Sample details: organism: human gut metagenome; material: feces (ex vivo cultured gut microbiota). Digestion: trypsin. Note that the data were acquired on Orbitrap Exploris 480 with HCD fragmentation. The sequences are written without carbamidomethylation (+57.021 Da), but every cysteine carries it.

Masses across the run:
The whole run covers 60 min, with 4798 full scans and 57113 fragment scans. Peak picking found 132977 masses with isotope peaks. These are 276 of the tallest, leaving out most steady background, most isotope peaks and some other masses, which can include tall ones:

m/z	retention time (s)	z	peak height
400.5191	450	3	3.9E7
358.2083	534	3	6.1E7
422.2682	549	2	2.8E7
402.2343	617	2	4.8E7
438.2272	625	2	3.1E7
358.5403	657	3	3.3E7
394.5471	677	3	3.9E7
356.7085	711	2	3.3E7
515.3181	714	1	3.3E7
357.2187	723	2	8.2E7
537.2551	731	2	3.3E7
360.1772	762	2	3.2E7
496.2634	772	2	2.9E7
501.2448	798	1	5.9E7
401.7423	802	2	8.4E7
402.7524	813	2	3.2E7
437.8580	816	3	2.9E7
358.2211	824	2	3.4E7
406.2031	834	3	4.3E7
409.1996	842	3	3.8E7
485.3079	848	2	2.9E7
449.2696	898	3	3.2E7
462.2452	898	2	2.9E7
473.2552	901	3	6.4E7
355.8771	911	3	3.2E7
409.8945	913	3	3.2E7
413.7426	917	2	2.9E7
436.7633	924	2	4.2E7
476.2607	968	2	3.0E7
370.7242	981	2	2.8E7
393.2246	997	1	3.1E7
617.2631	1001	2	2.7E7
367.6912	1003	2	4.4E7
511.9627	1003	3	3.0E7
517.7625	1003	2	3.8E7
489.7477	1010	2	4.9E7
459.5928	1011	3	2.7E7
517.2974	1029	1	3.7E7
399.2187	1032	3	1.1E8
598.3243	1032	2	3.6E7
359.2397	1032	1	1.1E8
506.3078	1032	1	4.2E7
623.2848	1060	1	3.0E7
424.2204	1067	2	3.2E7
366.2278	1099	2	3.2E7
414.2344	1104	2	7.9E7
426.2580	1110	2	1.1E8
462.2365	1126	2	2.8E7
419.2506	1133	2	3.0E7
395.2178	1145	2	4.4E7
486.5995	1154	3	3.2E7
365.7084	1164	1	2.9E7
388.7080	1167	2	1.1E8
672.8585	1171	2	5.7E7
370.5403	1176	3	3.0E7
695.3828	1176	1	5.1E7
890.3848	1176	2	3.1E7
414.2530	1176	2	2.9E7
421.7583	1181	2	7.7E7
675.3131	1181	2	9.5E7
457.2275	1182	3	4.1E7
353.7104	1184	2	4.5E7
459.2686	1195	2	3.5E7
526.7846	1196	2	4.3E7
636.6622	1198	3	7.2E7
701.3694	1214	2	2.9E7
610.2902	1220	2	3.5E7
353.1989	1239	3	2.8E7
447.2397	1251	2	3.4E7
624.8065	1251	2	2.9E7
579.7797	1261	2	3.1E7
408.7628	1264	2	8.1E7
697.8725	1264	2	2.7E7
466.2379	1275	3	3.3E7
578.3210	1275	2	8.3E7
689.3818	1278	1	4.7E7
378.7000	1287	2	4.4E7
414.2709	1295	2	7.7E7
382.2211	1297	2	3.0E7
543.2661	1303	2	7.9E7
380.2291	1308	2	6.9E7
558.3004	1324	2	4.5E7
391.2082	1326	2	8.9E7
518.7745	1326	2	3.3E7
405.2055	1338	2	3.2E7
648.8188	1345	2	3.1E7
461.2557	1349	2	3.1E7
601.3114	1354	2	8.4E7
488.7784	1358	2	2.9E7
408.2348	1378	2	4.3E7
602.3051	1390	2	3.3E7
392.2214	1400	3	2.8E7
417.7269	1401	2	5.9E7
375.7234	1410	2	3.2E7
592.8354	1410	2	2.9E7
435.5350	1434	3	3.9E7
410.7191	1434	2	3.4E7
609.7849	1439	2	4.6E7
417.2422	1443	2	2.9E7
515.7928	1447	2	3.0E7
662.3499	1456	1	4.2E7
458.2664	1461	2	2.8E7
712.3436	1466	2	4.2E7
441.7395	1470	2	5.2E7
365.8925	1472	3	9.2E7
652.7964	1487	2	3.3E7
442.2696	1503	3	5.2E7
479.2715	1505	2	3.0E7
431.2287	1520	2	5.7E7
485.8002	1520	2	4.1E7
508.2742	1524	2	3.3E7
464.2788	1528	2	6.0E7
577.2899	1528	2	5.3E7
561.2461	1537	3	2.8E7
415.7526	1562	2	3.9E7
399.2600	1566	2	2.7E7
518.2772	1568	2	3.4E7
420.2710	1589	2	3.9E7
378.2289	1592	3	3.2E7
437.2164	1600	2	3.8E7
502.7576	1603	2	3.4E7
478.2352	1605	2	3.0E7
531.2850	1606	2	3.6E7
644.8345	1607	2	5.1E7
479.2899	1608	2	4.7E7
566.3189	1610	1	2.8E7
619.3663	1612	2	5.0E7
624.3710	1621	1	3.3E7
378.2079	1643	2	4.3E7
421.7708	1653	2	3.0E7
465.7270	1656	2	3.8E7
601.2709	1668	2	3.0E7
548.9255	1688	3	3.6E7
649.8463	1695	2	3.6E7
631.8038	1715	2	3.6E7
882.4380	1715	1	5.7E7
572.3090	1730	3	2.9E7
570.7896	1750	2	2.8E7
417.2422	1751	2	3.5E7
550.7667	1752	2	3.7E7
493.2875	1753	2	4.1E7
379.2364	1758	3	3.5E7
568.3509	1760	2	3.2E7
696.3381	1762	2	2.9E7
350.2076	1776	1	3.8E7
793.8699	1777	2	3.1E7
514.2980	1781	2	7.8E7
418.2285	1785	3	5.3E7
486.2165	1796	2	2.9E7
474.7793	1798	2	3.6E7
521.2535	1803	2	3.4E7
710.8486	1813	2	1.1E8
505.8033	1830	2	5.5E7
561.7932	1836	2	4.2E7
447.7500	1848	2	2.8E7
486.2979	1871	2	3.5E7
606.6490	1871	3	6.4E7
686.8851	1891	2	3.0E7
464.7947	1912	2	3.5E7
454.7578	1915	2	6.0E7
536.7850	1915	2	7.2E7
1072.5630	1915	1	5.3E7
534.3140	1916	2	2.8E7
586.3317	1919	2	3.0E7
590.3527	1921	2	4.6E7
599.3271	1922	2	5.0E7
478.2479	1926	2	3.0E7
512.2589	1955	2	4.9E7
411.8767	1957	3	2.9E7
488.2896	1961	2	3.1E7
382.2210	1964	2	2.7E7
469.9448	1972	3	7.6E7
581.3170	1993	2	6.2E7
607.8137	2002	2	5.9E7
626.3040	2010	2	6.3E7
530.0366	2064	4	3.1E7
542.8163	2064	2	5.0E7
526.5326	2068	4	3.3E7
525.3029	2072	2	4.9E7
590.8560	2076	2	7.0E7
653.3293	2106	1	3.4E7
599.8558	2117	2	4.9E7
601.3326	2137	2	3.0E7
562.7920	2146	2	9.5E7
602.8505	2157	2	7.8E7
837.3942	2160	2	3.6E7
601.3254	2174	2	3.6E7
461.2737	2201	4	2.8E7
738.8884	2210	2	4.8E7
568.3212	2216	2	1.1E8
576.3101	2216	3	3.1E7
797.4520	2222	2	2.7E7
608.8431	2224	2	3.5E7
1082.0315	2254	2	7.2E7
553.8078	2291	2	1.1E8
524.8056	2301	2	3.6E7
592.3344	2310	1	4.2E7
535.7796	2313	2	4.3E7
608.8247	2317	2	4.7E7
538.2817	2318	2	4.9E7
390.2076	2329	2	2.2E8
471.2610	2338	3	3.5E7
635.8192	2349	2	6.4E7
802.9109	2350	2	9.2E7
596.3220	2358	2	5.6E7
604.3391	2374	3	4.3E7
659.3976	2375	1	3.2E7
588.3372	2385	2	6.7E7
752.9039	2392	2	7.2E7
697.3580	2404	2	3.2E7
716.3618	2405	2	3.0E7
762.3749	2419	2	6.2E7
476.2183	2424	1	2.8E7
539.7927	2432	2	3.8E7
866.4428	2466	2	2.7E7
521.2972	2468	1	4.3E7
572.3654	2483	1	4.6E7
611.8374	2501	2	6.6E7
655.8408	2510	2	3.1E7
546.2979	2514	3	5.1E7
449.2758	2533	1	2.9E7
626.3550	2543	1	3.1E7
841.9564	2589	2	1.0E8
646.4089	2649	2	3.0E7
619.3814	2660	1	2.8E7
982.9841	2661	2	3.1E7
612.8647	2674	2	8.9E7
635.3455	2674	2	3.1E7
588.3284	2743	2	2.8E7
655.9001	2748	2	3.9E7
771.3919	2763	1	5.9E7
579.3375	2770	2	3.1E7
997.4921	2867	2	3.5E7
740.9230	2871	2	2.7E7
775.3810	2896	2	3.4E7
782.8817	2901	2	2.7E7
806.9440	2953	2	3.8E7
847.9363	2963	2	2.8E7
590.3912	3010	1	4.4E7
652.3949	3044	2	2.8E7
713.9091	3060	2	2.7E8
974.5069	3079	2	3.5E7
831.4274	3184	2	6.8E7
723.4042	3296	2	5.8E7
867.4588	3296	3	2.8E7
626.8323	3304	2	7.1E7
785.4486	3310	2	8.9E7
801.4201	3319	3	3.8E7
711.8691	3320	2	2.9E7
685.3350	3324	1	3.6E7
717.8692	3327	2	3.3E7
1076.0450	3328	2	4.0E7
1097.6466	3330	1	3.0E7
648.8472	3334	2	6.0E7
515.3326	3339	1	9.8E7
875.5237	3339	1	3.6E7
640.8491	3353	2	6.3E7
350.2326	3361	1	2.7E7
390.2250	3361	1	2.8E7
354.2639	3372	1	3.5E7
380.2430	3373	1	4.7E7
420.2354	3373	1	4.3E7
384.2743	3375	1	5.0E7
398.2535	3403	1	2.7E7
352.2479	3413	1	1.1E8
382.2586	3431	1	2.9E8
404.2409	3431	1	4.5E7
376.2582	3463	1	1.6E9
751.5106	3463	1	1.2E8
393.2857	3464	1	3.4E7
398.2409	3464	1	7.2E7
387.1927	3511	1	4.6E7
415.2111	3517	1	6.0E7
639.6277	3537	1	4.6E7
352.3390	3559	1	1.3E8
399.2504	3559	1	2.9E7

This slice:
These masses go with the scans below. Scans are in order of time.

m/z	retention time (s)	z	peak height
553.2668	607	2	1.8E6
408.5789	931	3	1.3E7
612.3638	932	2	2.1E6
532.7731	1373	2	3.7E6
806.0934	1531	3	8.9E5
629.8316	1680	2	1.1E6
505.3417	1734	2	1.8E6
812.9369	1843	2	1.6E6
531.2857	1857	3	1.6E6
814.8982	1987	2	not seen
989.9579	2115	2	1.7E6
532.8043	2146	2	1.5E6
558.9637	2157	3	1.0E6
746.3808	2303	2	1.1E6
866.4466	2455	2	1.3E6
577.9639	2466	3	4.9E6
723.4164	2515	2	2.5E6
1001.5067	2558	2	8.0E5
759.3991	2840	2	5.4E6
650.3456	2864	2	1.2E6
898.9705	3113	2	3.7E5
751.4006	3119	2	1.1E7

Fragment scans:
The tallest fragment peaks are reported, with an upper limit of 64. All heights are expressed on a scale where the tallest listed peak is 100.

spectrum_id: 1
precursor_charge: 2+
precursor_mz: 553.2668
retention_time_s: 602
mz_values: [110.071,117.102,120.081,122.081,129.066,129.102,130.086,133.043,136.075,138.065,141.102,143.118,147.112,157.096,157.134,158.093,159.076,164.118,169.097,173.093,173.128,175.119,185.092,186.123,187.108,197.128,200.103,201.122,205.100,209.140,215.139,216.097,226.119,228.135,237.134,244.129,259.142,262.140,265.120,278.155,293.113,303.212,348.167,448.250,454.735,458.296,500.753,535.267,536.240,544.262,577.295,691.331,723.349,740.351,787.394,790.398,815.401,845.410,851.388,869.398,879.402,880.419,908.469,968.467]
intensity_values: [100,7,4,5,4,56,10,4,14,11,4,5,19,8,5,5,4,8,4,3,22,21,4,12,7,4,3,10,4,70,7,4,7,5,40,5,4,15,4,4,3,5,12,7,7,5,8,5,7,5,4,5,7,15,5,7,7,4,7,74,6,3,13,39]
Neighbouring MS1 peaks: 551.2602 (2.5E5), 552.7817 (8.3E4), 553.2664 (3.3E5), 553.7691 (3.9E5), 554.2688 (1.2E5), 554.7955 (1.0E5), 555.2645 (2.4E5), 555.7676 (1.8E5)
Assignment: HVEYETATR
Confidence in the match: confident
Peak annotations:
  110.071 imm. H
  136.075 imm. Y
  158.093 y1-NH3
  173.093 internal-TA
  175.119 y1
  209.140 a2
  237.134 b2
  259.142 y2-NH3
  265.120 b4++
  293.113 internal-EY
  348.167 b3-H2O
  448.250 y4
  544.262 p-H2O++
  577.295 y5
  740.351 y6
  851.388 y7-H2O
  869.398 y7
  968.467 y8

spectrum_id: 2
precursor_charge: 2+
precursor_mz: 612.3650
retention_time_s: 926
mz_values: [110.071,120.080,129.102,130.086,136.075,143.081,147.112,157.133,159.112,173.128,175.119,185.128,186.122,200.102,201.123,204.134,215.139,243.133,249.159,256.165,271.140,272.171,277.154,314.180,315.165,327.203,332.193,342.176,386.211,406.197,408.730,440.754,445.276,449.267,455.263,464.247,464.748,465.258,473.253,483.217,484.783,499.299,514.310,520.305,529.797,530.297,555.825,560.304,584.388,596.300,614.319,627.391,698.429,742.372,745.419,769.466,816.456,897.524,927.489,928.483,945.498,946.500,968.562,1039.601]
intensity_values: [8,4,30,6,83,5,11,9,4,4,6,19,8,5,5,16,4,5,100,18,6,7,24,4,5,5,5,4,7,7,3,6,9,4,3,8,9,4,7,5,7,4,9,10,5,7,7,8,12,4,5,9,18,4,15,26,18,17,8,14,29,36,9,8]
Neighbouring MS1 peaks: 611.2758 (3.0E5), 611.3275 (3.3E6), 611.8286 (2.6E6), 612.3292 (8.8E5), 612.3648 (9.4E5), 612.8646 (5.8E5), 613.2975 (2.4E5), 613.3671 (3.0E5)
Assignment: LAAAQAAIKNPR
Confidence in the match: confident
Peak annotations:
  157.133 a2
  175.119 y1
  185.128 b2
  256.165 b3
  271.140 internal-AAQ
  272.171 y2
  327.203 b4
  342.176 internal-AAAQ
  386.211 y3
  440.754 y8-NH3++
  449.267 y8++
  455.263 b5
  484.783 y9++
  514.310 y4
  520.305 y10++
  555.825 y11++
  627.391 y5
  698.429 y6
  769.466 y7
  897.524 y8
  968.562 y9
  1039.601 y10

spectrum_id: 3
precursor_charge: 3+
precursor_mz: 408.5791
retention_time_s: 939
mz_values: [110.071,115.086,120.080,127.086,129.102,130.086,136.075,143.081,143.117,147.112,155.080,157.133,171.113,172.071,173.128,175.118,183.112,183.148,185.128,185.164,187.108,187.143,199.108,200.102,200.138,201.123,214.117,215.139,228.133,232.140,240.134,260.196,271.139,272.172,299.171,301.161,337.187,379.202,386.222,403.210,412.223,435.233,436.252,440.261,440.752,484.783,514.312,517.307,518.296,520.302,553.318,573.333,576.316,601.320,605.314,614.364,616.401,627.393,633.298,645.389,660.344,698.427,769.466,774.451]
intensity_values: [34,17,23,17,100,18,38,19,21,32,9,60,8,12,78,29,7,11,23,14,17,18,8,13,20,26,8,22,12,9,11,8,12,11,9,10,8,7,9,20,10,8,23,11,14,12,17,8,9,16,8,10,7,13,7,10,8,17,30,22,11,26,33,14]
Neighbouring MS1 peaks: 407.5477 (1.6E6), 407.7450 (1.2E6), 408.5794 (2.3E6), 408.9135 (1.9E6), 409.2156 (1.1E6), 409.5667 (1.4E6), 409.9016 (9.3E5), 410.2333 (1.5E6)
Same neutral mass as scan 2, in a different charge state and at about the same time. Recurring here: scan 2's y1, y2, y4, y5, y6, y7, y9++ and y10++.
Assignment: LAAAQAAIKNPR
Confidence in the match: confident
Peak annotations:
  157.133 a2
  175.118 y1
  185.128 b2
  214.117 internal-AAA
  271.139 internal-AAQ
  272.172 y2
  386.222 y3
  440.752 y8-NH3++
  484.783 y9++
  514.312 y4
  520.302 y10++
  627.393 y5
  698.427 y6
  769.466 y7

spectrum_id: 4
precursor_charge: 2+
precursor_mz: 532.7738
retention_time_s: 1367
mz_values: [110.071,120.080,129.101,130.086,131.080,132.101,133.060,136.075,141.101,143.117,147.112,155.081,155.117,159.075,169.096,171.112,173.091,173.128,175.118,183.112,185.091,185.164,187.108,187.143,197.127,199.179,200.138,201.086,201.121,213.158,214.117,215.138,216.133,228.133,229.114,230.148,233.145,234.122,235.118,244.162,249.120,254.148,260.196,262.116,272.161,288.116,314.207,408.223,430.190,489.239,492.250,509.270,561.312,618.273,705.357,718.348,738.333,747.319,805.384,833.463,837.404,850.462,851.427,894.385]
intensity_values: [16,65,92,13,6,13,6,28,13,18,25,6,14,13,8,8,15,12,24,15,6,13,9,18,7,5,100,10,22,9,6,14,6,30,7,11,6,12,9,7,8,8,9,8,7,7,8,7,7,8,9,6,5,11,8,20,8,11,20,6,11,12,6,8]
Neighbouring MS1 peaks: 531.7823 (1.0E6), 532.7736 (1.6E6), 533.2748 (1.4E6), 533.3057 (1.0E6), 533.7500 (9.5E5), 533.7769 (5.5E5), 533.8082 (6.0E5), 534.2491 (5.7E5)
Assignment: NIVNDTKFN
Confidence in the match: leaning
Peak annotations:
  120.080 imm. F
  133.060 y1
  200.138 a2
  228.133 b2
  262.116 y2-H2O
  408.223 y3
  430.190 internal-VNDT
  509.270 y4
  738.333 y6
  837.404 y7

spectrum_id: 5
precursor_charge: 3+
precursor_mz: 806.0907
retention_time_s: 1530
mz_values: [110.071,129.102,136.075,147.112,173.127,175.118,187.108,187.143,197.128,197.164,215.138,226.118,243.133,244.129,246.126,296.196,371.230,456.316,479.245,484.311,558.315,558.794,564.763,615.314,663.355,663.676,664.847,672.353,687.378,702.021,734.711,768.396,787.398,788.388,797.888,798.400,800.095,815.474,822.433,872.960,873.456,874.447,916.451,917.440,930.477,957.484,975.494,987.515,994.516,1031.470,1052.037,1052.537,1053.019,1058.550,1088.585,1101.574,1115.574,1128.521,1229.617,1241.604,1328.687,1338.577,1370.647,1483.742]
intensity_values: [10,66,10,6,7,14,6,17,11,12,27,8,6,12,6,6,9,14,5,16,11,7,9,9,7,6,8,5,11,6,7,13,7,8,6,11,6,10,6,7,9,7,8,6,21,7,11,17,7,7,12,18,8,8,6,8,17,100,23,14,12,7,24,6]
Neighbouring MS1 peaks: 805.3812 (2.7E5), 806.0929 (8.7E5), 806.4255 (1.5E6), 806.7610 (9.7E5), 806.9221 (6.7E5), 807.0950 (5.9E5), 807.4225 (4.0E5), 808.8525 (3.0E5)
Assignment: unidentified

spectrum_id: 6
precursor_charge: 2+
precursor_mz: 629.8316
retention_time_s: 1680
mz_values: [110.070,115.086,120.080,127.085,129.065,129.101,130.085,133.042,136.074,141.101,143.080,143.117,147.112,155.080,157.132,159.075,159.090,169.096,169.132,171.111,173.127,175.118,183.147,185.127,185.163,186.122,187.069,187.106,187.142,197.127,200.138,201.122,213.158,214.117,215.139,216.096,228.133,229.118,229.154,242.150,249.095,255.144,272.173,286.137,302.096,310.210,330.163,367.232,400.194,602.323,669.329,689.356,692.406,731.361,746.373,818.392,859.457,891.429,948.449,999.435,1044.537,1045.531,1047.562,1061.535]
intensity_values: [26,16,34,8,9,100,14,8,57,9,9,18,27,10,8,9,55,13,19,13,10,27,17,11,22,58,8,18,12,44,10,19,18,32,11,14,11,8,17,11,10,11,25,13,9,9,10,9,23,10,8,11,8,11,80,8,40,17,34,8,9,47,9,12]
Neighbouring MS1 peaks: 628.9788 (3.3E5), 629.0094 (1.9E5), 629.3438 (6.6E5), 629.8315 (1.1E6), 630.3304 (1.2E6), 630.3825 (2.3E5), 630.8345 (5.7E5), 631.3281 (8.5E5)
Assignment: NVWIGSATGTPR
Confidence in the match: leaning
Also possible: NVWLGSATGTPR - doubtful
Mass alone cannot separate the I and L versions.
Peak annotations (first sequence):
  159.090 imm. W
  175.118 y1
  186.122 a2
  214.117 b2
  216.096 internal-GSA
  255.144 y2-NH3
  272.173 y2
  400.194 b3
  602.323 y6
  689.356 y7
  746.373 y8
  859.457 y9
  1045.531 y10

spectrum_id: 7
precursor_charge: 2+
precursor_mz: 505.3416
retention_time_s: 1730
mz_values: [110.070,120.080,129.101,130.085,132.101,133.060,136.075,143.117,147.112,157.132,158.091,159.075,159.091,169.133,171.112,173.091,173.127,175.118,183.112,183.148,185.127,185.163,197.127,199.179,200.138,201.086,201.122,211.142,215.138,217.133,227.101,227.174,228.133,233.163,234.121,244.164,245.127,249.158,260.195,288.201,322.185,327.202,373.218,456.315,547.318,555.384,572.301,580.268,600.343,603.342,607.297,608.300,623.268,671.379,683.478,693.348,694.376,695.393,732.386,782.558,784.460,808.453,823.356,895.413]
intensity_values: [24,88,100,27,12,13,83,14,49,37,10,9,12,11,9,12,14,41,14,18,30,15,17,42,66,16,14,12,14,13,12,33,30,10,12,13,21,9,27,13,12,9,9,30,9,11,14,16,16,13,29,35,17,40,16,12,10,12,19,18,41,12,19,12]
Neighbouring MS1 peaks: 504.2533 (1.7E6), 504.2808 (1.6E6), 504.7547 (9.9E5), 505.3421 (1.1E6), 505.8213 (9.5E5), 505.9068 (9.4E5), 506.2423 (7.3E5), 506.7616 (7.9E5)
Assignment: NLVKVPVLK
Confidence in the match: confident
Peak annotations:
  129.101 y1-H2O
  130.085 y1-NH3
  147.112 y1
  200.138 a2
  228.133 b2
  260.195 y2
  327.202 b3
  456.315 y4
  555.384 y5
  683.478 y6

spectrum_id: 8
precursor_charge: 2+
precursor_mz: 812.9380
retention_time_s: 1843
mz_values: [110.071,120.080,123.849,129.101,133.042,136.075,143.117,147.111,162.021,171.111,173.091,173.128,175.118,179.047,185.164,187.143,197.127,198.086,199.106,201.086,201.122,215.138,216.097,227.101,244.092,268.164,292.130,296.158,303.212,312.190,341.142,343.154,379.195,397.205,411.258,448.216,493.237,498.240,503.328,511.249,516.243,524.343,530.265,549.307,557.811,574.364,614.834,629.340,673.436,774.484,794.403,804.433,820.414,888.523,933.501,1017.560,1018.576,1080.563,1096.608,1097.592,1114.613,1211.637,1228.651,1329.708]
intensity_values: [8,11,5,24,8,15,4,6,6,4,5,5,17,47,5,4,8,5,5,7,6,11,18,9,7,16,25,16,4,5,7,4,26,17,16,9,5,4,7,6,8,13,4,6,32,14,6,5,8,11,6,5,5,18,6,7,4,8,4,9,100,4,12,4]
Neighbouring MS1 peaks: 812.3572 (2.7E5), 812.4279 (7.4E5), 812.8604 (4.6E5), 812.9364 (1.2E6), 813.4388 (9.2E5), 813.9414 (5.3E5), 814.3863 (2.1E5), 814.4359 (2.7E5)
Assignment: [-17.0265]-QAITNPENTVASIKR
Confidence in the match: confident
Peak annotations:
  143.117 internal-VA-CO
  171.111 internal-VA
  173.128 internal-TV-CO
  175.118 y1
  187.143 internal-IT-CO
  197.127 internal-IT-H2O
  198.086 internal-TN-H2O
  199.106 internal-PE-CO
  201.122 internal-TV
  215.138 internal-IT
  216.097 internal-TN
  227.101 internal-PE
  244.092 internal-EN
  268.164 a3
  296.158 b3
  303.212 y2
  341.142 internal-NPE
  379.195 b4-H2O
  397.205 b4
  493.237 b5-H2O
  503.328 y4
  511.249 b5
  557.811 y10++
  574.364 y5
  614.834 y11++
  673.436 y6
  774.484 y7
  888.523 y8
  1017.560 y9
  1096.608 y10-H2O
  1097.592 y10-NH3
  1114.613 y10
  1211.637 y11-NH3
  1228.651 y11
  1329.708 y12

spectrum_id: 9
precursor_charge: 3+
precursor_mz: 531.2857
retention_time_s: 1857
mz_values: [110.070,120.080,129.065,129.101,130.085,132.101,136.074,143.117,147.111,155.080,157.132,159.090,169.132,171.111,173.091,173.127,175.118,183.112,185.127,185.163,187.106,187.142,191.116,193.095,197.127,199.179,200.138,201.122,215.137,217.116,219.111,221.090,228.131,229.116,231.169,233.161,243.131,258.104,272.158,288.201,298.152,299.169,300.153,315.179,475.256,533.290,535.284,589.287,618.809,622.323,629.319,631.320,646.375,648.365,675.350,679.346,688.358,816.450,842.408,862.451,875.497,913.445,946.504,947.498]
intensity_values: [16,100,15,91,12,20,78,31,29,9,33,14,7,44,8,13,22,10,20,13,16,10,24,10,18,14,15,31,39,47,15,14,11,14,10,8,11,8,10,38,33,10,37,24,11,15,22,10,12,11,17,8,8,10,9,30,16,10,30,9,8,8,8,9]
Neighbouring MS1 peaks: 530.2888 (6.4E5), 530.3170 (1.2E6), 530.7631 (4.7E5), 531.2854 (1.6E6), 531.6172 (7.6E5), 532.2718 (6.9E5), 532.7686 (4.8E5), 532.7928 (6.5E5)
Assignment: EIIGAEYKVEGDLR
Confidence in the match: confident
Peak annotations:
  136.074 imm. Y
  175.118 y1
  215.137 a2
  243.131 b2
  288.201 y2
  589.287 y5
  618.809 y11++
  675.350 y12++
  688.358 y6
  816.450 y7

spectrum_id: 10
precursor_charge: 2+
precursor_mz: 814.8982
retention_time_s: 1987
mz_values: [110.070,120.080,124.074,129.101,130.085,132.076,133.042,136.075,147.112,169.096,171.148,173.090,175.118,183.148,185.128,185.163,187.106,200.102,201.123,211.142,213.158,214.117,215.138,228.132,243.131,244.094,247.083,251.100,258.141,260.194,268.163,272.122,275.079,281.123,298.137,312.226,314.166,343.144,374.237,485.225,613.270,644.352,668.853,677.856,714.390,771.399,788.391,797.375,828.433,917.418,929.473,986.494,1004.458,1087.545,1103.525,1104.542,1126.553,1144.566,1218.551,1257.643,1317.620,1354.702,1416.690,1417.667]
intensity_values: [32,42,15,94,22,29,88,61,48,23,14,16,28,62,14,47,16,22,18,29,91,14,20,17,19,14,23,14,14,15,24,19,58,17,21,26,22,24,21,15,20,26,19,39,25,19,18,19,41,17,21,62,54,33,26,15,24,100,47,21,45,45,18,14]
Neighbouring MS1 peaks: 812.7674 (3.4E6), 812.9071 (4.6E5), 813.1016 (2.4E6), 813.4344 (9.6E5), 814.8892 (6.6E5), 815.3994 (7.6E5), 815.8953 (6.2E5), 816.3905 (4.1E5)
Assignment: GGCPLGTGTGGPGWNIK
Confidence in the match: confident
Peak annotations:
  129.101 y1-H2O
  130.085 y1-NH3
  133.042 imm. C(cam)
  147.112 y1
  247.083 a3
  260.194 y2
  268.163 internal-PLG
  275.079 b3
  374.237 y3
  668.853 y14-H2O++
  677.856 y14++
  714.390 y6
  771.399 y7
  828.433 y8
  929.473 y9
  986.494 y10
  1087.545 y11
  1126.553 y12-H2O
  1144.566 y12
  1257.643 y13
  1354.702 y14

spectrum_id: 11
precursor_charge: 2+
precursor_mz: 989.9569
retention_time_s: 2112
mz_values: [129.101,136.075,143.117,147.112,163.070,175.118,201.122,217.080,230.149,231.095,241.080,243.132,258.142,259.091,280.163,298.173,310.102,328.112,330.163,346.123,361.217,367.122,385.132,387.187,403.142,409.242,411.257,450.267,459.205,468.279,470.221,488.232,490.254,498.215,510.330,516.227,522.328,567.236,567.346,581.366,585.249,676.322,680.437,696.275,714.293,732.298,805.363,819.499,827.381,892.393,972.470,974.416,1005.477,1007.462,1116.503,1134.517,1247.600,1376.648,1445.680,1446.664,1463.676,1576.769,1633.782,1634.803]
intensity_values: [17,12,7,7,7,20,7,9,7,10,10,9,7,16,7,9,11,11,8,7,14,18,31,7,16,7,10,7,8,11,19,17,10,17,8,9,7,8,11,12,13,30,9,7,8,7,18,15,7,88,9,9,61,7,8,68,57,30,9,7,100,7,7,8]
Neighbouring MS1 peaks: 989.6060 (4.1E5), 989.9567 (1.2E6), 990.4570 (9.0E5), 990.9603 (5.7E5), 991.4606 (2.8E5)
Assignment: EESGISELEISEGEESVR
Confidence in the match: confident
Peak annotations:
  175.118 y1
  201.122 internal-IS
  217.080 internal-ES
  231.095 a2
  241.080 b2-H2O
  243.132 internal-EL
  258.142 internal-SGI
  259.091 b2
  328.112 b3-H2O
  330.163 internal-ISE
  346.123 b3
  361.217 y3
  385.132 b4-H2O
  387.187 internal-ESGI
  403.142 b4
  459.205 internal-SELE
  488.232 a5
  490.254 y4
  498.215 b5-H2O
  516.227 b5
  585.249 b6-H2O
  676.322 y6
  714.293 b7-H2O
  732.298 b7
  805.363 y7
  827.381 b8-H2O
  892.393 y8
  974.416 b9
  1005.477 y9
  1116.503 y10-H2O
  1134.517 y10
  1247.600 y11
  1376.648 y12
  1445.680 y13-H2O
  1446.664 y13-NH3
  1463.676 y13
  1576.769 y14
  1633.782 y15

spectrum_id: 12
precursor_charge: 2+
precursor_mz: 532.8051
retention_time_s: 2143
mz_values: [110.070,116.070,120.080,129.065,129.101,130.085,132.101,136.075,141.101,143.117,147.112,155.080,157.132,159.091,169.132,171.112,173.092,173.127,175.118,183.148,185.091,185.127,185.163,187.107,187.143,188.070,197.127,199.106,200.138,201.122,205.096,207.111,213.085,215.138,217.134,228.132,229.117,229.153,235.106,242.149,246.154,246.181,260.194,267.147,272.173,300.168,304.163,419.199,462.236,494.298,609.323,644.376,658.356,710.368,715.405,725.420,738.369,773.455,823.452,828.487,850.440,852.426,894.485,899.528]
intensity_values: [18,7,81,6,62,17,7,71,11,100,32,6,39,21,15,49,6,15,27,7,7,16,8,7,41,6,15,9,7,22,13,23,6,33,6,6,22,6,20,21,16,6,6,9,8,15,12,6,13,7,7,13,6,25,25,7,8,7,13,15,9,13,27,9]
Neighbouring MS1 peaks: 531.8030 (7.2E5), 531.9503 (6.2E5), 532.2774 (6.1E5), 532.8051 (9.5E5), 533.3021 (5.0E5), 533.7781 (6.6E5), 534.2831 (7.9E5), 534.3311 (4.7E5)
Assignment: GIALTDTFVK
Confidence in the match: confident
Peak annotations:
  120.080 imm. F
  129.101 y1-H2O
  130.085 y1-NH3
  143.117 a2
  147.112 y1
  171.112 b2
  229.153 y2-NH3
  242.149 b3
  246.181 y2
  494.298 y4
  609.323 y5
  710.368 y6
  823.452 y7
  894.485 y8

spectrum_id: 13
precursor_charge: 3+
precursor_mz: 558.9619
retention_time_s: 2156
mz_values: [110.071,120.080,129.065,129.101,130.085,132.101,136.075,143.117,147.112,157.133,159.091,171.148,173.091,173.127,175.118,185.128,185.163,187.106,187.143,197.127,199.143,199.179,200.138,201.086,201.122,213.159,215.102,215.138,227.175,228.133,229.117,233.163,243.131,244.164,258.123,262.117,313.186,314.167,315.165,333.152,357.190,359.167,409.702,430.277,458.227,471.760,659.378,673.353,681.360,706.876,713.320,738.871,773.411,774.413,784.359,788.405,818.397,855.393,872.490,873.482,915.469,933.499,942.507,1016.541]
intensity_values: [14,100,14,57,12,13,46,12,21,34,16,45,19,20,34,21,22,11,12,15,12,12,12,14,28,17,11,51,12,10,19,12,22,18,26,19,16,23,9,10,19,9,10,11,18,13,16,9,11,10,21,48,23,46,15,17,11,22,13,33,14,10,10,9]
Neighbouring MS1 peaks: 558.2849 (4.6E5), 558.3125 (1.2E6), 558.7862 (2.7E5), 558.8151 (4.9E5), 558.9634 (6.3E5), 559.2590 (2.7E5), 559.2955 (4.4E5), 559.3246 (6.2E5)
Assignment: unidentified

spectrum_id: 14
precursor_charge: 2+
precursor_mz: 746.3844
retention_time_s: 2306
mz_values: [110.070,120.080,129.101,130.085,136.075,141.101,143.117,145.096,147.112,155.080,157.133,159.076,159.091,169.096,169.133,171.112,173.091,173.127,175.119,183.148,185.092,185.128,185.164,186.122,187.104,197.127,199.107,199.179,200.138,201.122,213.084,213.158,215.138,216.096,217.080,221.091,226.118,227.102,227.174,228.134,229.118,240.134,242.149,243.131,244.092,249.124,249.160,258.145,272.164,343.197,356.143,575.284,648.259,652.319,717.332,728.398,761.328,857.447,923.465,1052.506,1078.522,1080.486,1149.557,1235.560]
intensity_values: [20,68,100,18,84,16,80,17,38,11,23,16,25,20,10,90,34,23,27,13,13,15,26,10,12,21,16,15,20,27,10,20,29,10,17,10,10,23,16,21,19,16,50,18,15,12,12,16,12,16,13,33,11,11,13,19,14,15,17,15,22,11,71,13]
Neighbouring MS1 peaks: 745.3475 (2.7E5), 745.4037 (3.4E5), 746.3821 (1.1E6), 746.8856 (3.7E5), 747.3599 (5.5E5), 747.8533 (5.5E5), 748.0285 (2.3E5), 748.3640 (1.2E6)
Assignment: GLATPEEYEILEK
Confidence in the match: tentative
Also possible: GLATPEEYELLEK - tentative
Mass alone cannot separate the I and L versions.
Peak annotations (first sequence):
  129.101 y1-H2O
  130.085 y1-NH3
  136.075 imm. Y
  143.117 a2
  147.112 y1
  171.112 b2
  242.149 b3
  258.145 y2-H2O
  343.197 b4
  356.143 internal-PEE
  575.284 y9++
  652.319 y11-H2O++
  761.328 internal-PEEYEI
  923.465 y7
  1052.506 y8
  1149.557 y9

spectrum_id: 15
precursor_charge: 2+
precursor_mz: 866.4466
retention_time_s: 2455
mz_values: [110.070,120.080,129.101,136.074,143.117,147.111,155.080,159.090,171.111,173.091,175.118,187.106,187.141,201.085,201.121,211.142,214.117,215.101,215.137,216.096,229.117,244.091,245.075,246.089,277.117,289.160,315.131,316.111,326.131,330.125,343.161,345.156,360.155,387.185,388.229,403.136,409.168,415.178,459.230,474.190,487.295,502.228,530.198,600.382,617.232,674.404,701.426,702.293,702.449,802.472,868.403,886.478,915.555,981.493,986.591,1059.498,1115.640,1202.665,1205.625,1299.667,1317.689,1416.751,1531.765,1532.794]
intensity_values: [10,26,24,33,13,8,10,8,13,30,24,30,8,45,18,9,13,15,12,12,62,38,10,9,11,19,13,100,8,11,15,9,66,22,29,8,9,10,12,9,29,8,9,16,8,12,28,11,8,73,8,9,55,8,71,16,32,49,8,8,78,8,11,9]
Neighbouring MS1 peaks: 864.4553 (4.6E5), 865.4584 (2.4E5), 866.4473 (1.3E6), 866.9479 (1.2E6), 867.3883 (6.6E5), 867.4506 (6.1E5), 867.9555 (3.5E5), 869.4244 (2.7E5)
Assignment: AEDVDSEALTTLVVNR
Confidence in the match: confident
Peak annotations:
  173.091 a2
  175.118 y1
  187.106 internal-DV-CO
  187.141 internal-LT-CO
  201.085 b2
  214.117 internal-VN
  215.101 internal-DV
  215.137 internal-LT
  245.075 internal-ED
  289.160 y2
  316.111 b3
  330.125 internal-DVD
  387.185 a4
  388.229 y3
  415.178 b4
  487.295 y4
  600.382 y5
  617.232 b6
  701.426 y6
  802.472 y7
  915.555 y8
  986.591 y9
  1115.640 y10
  1202.665 y11
  1317.689 y12
  1416.751 y13

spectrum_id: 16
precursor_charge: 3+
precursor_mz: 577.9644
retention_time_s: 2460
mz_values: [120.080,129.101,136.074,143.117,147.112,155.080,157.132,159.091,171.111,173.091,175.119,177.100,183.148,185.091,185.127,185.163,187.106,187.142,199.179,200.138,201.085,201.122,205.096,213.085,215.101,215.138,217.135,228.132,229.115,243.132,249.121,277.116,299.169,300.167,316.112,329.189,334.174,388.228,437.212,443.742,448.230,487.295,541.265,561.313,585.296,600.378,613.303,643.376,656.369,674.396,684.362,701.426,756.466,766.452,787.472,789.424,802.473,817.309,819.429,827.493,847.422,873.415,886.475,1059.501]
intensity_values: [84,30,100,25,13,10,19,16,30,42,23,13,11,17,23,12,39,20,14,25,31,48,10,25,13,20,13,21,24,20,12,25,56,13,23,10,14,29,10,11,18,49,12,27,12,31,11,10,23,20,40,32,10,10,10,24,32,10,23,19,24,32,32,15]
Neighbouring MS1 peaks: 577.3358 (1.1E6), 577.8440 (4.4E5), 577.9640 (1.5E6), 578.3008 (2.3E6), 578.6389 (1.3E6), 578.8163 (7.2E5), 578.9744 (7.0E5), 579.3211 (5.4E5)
Same neutral mass as scan 15, at another charge and at about the same time. Recurring here: that scan's b2, b3, y1, y3, y4, y5, y6 and y7.
Assignment: AEDVDSEALTTLVVNR
Confidence in the match: confident
Peak annotations:
  173.091 a2
  175.119 y1
  201.085 b2
  316.112 b3
  388.228 y3
  487.295 y4
  600.378 y5
  701.426 y6
  802.473 y7
  817.309 b8

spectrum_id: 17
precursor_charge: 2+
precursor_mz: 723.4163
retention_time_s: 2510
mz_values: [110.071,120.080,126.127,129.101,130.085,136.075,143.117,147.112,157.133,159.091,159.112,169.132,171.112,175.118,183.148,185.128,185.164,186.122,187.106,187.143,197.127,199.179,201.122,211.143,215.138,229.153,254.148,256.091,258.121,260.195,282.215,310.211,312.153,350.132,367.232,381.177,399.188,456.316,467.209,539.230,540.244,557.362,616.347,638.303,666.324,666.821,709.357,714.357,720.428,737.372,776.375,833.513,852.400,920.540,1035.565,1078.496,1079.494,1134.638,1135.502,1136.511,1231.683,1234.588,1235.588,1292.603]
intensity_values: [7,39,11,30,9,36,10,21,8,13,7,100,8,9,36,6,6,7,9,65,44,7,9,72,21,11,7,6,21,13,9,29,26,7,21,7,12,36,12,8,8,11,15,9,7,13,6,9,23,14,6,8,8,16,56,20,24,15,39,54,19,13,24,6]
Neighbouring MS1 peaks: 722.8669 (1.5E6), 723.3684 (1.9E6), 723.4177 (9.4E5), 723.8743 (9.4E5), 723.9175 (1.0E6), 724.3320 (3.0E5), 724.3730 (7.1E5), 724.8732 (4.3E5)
Assignment: TLPVDSIYTPVLK
Confidence in the match: confident
Peak annotations:
  129.101 y1-H2O
  130.085 y1-NH3
  136.075 imm. Y
  147.112 y1
  187.143 a2
  197.127 b2-H2O
  215.138 b2
  260.195 y2
  310.211 internal-LPV
  312.153 internal-PVD
  399.188 internal-PVDS
  456.316 y4
  557.362 y5
  616.347 y11++
  720.428 y6
  833.513 y7
  920.540 y8
  1035.565 y9
  1134.638 y10
  1231.683 y11

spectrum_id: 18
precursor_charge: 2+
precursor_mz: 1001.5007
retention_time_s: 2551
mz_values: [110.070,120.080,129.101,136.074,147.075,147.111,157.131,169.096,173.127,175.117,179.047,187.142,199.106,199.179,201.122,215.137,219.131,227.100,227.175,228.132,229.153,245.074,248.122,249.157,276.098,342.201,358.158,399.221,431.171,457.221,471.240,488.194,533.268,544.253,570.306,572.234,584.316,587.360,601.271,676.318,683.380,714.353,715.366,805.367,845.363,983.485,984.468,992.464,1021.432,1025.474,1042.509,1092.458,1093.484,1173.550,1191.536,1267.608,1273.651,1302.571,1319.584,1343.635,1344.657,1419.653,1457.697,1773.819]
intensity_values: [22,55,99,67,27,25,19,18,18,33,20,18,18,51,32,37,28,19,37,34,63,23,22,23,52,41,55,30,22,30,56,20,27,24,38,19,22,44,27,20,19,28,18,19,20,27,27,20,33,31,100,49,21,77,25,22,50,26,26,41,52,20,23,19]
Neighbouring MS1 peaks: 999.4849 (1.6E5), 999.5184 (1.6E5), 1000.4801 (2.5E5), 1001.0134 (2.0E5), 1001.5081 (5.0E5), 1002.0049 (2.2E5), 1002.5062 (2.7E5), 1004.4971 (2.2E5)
Assignment: LIDELVQVASEEKDNATQ
Confidence in the match: confident
Peak annotations:
  147.075 y1
  199.179 a2
  227.175 b2
  248.122 y2
  342.201 b3
  358.158 internal-IDE
  457.221 internal-DELV
  471.240 b4
  676.318 y6
  805.367 y7
  1021.432 y9
  1191.536 y11
  1302.571 y12-NH3
  1319.584 y12

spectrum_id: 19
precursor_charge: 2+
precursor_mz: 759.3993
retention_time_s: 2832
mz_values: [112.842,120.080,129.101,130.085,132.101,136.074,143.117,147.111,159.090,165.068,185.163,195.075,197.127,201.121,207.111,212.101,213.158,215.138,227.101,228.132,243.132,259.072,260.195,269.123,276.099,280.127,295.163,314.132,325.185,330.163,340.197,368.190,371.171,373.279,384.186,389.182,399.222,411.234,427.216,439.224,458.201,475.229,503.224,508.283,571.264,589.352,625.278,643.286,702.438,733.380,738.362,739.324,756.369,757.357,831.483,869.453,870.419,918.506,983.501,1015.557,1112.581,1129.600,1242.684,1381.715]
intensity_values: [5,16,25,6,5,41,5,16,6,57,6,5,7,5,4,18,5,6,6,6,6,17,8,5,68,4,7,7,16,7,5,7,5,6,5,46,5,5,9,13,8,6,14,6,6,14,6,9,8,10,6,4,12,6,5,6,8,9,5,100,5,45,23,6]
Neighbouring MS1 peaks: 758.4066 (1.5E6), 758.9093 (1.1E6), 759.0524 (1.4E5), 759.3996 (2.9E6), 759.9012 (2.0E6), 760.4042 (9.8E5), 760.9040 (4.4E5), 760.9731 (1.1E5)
Assignment: no reliable match

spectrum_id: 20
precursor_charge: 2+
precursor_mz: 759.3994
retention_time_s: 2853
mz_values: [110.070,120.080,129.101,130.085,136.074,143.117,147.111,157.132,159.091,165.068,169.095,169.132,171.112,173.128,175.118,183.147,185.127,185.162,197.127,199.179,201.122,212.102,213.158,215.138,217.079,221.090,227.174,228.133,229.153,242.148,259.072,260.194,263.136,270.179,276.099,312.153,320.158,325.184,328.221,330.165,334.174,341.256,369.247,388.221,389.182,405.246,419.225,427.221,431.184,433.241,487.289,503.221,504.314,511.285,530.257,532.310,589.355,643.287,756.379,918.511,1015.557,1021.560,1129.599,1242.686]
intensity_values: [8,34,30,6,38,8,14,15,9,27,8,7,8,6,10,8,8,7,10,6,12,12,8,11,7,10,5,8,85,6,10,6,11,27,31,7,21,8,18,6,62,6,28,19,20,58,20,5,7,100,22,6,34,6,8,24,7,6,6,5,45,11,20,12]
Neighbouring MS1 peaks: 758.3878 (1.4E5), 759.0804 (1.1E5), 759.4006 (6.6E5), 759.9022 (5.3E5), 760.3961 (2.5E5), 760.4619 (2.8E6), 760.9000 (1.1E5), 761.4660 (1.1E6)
Assignment: unassigned

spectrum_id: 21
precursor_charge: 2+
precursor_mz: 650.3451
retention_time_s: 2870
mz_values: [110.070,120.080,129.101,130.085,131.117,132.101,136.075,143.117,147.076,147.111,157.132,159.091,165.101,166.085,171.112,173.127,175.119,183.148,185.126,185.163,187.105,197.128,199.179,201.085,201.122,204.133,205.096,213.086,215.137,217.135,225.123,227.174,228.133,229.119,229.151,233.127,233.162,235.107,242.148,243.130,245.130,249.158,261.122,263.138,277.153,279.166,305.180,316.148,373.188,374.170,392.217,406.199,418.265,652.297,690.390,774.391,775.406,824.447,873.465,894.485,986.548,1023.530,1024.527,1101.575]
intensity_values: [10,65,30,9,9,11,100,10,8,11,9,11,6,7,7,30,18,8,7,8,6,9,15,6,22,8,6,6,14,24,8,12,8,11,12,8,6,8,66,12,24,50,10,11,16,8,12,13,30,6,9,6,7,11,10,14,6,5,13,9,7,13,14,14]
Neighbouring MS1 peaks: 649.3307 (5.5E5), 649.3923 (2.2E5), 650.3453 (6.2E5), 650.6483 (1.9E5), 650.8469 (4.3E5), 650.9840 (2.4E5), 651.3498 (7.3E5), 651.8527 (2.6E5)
Assignment: YLEAYELLTGK
Confidence in the match: confident
Peak annotations:
  129.101 y1-H2O
  130.085 y1-NH3
  136.075 imm. Y
  147.111 y1
  187.105 y2-NH3
  204.133 y2
  249.158 a2
  277.153 b2
  305.180 y3
  406.199 b3
  418.265 y4
  894.485 y8
  1023.530 y9
  1024.527 y9 isotope

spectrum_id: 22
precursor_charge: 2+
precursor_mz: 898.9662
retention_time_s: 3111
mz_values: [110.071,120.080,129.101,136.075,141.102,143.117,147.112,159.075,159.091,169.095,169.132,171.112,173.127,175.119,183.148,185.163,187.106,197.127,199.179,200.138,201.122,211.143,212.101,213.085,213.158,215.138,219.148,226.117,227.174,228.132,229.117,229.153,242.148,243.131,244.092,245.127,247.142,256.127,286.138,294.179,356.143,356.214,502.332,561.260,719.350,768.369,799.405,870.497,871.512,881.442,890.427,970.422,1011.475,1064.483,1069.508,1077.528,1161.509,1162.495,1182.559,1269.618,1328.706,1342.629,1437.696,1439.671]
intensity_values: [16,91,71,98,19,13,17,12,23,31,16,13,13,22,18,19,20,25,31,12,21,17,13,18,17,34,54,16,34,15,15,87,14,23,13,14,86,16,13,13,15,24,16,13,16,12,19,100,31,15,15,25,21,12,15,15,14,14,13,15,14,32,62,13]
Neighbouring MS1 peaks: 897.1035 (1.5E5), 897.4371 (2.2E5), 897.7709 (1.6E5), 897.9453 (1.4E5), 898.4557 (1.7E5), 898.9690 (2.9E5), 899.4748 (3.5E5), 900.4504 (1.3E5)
Assignment: VFIPASLVSDTYEKDL
Confidence in the match: fairly confident
Peak annotations:
  120.080 imm. F
  136.075 imm. Y
  219.148 a2
  229.117 y2-H2O
  247.142 b2
  256.127 internal-PAS
  719.350 y13++
  768.369 y6
  970.422 y8
  1069.508 y9
  1182.559 y10
  1269.618 y11
  1437.696 y13

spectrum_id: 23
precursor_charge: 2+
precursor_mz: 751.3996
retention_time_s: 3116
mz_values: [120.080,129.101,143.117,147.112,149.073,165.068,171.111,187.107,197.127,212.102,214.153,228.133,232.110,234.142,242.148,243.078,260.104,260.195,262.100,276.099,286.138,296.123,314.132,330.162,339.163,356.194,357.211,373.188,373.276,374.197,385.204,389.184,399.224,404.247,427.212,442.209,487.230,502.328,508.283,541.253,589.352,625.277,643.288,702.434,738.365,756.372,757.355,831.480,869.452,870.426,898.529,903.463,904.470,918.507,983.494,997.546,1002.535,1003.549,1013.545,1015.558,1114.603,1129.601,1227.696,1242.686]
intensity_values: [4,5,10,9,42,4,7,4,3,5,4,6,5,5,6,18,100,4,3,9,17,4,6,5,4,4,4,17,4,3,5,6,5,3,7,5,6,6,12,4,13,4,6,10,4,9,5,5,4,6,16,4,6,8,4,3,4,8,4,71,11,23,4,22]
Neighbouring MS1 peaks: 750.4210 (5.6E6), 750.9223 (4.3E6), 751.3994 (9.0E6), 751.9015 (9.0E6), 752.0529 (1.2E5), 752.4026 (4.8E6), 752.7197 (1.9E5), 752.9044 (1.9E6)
Assignment: no peptide assigned

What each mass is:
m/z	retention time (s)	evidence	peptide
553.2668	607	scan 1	HVEYETATR
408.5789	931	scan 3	LAAAQAAIKNPR
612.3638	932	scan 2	LAAAQAAIKNPR
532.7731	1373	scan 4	NIVNDTKFN (uncertain)
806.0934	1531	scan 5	not assigned
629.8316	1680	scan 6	NVWIGSATGTPR (I or L uncertain)
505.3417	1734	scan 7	NLVKVPVLK
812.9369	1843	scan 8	[-17.0265]-QAITNPENTVASIKR
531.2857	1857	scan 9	EIIGAEYKVEGDLR
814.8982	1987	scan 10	GGCPLGTGTGGPGWNIK
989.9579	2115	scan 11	EESGISELEISEGEESVR
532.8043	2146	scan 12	GIALTDTFVK
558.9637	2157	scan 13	not assigned
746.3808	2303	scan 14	GLATPEEYEILEK (I or L uncertain)
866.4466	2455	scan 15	AEDVDSEALTTLVVNR
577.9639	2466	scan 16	AEDVDSEALTTLVVNR
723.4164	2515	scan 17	TLPVDSIYTPVLK
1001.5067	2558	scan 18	LIDELVQVASEEKDNATQ
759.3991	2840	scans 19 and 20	not assigned
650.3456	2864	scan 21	YLEAYELLTGK
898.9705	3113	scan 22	VFIPASLVSDTYEKDL
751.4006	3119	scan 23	not assigned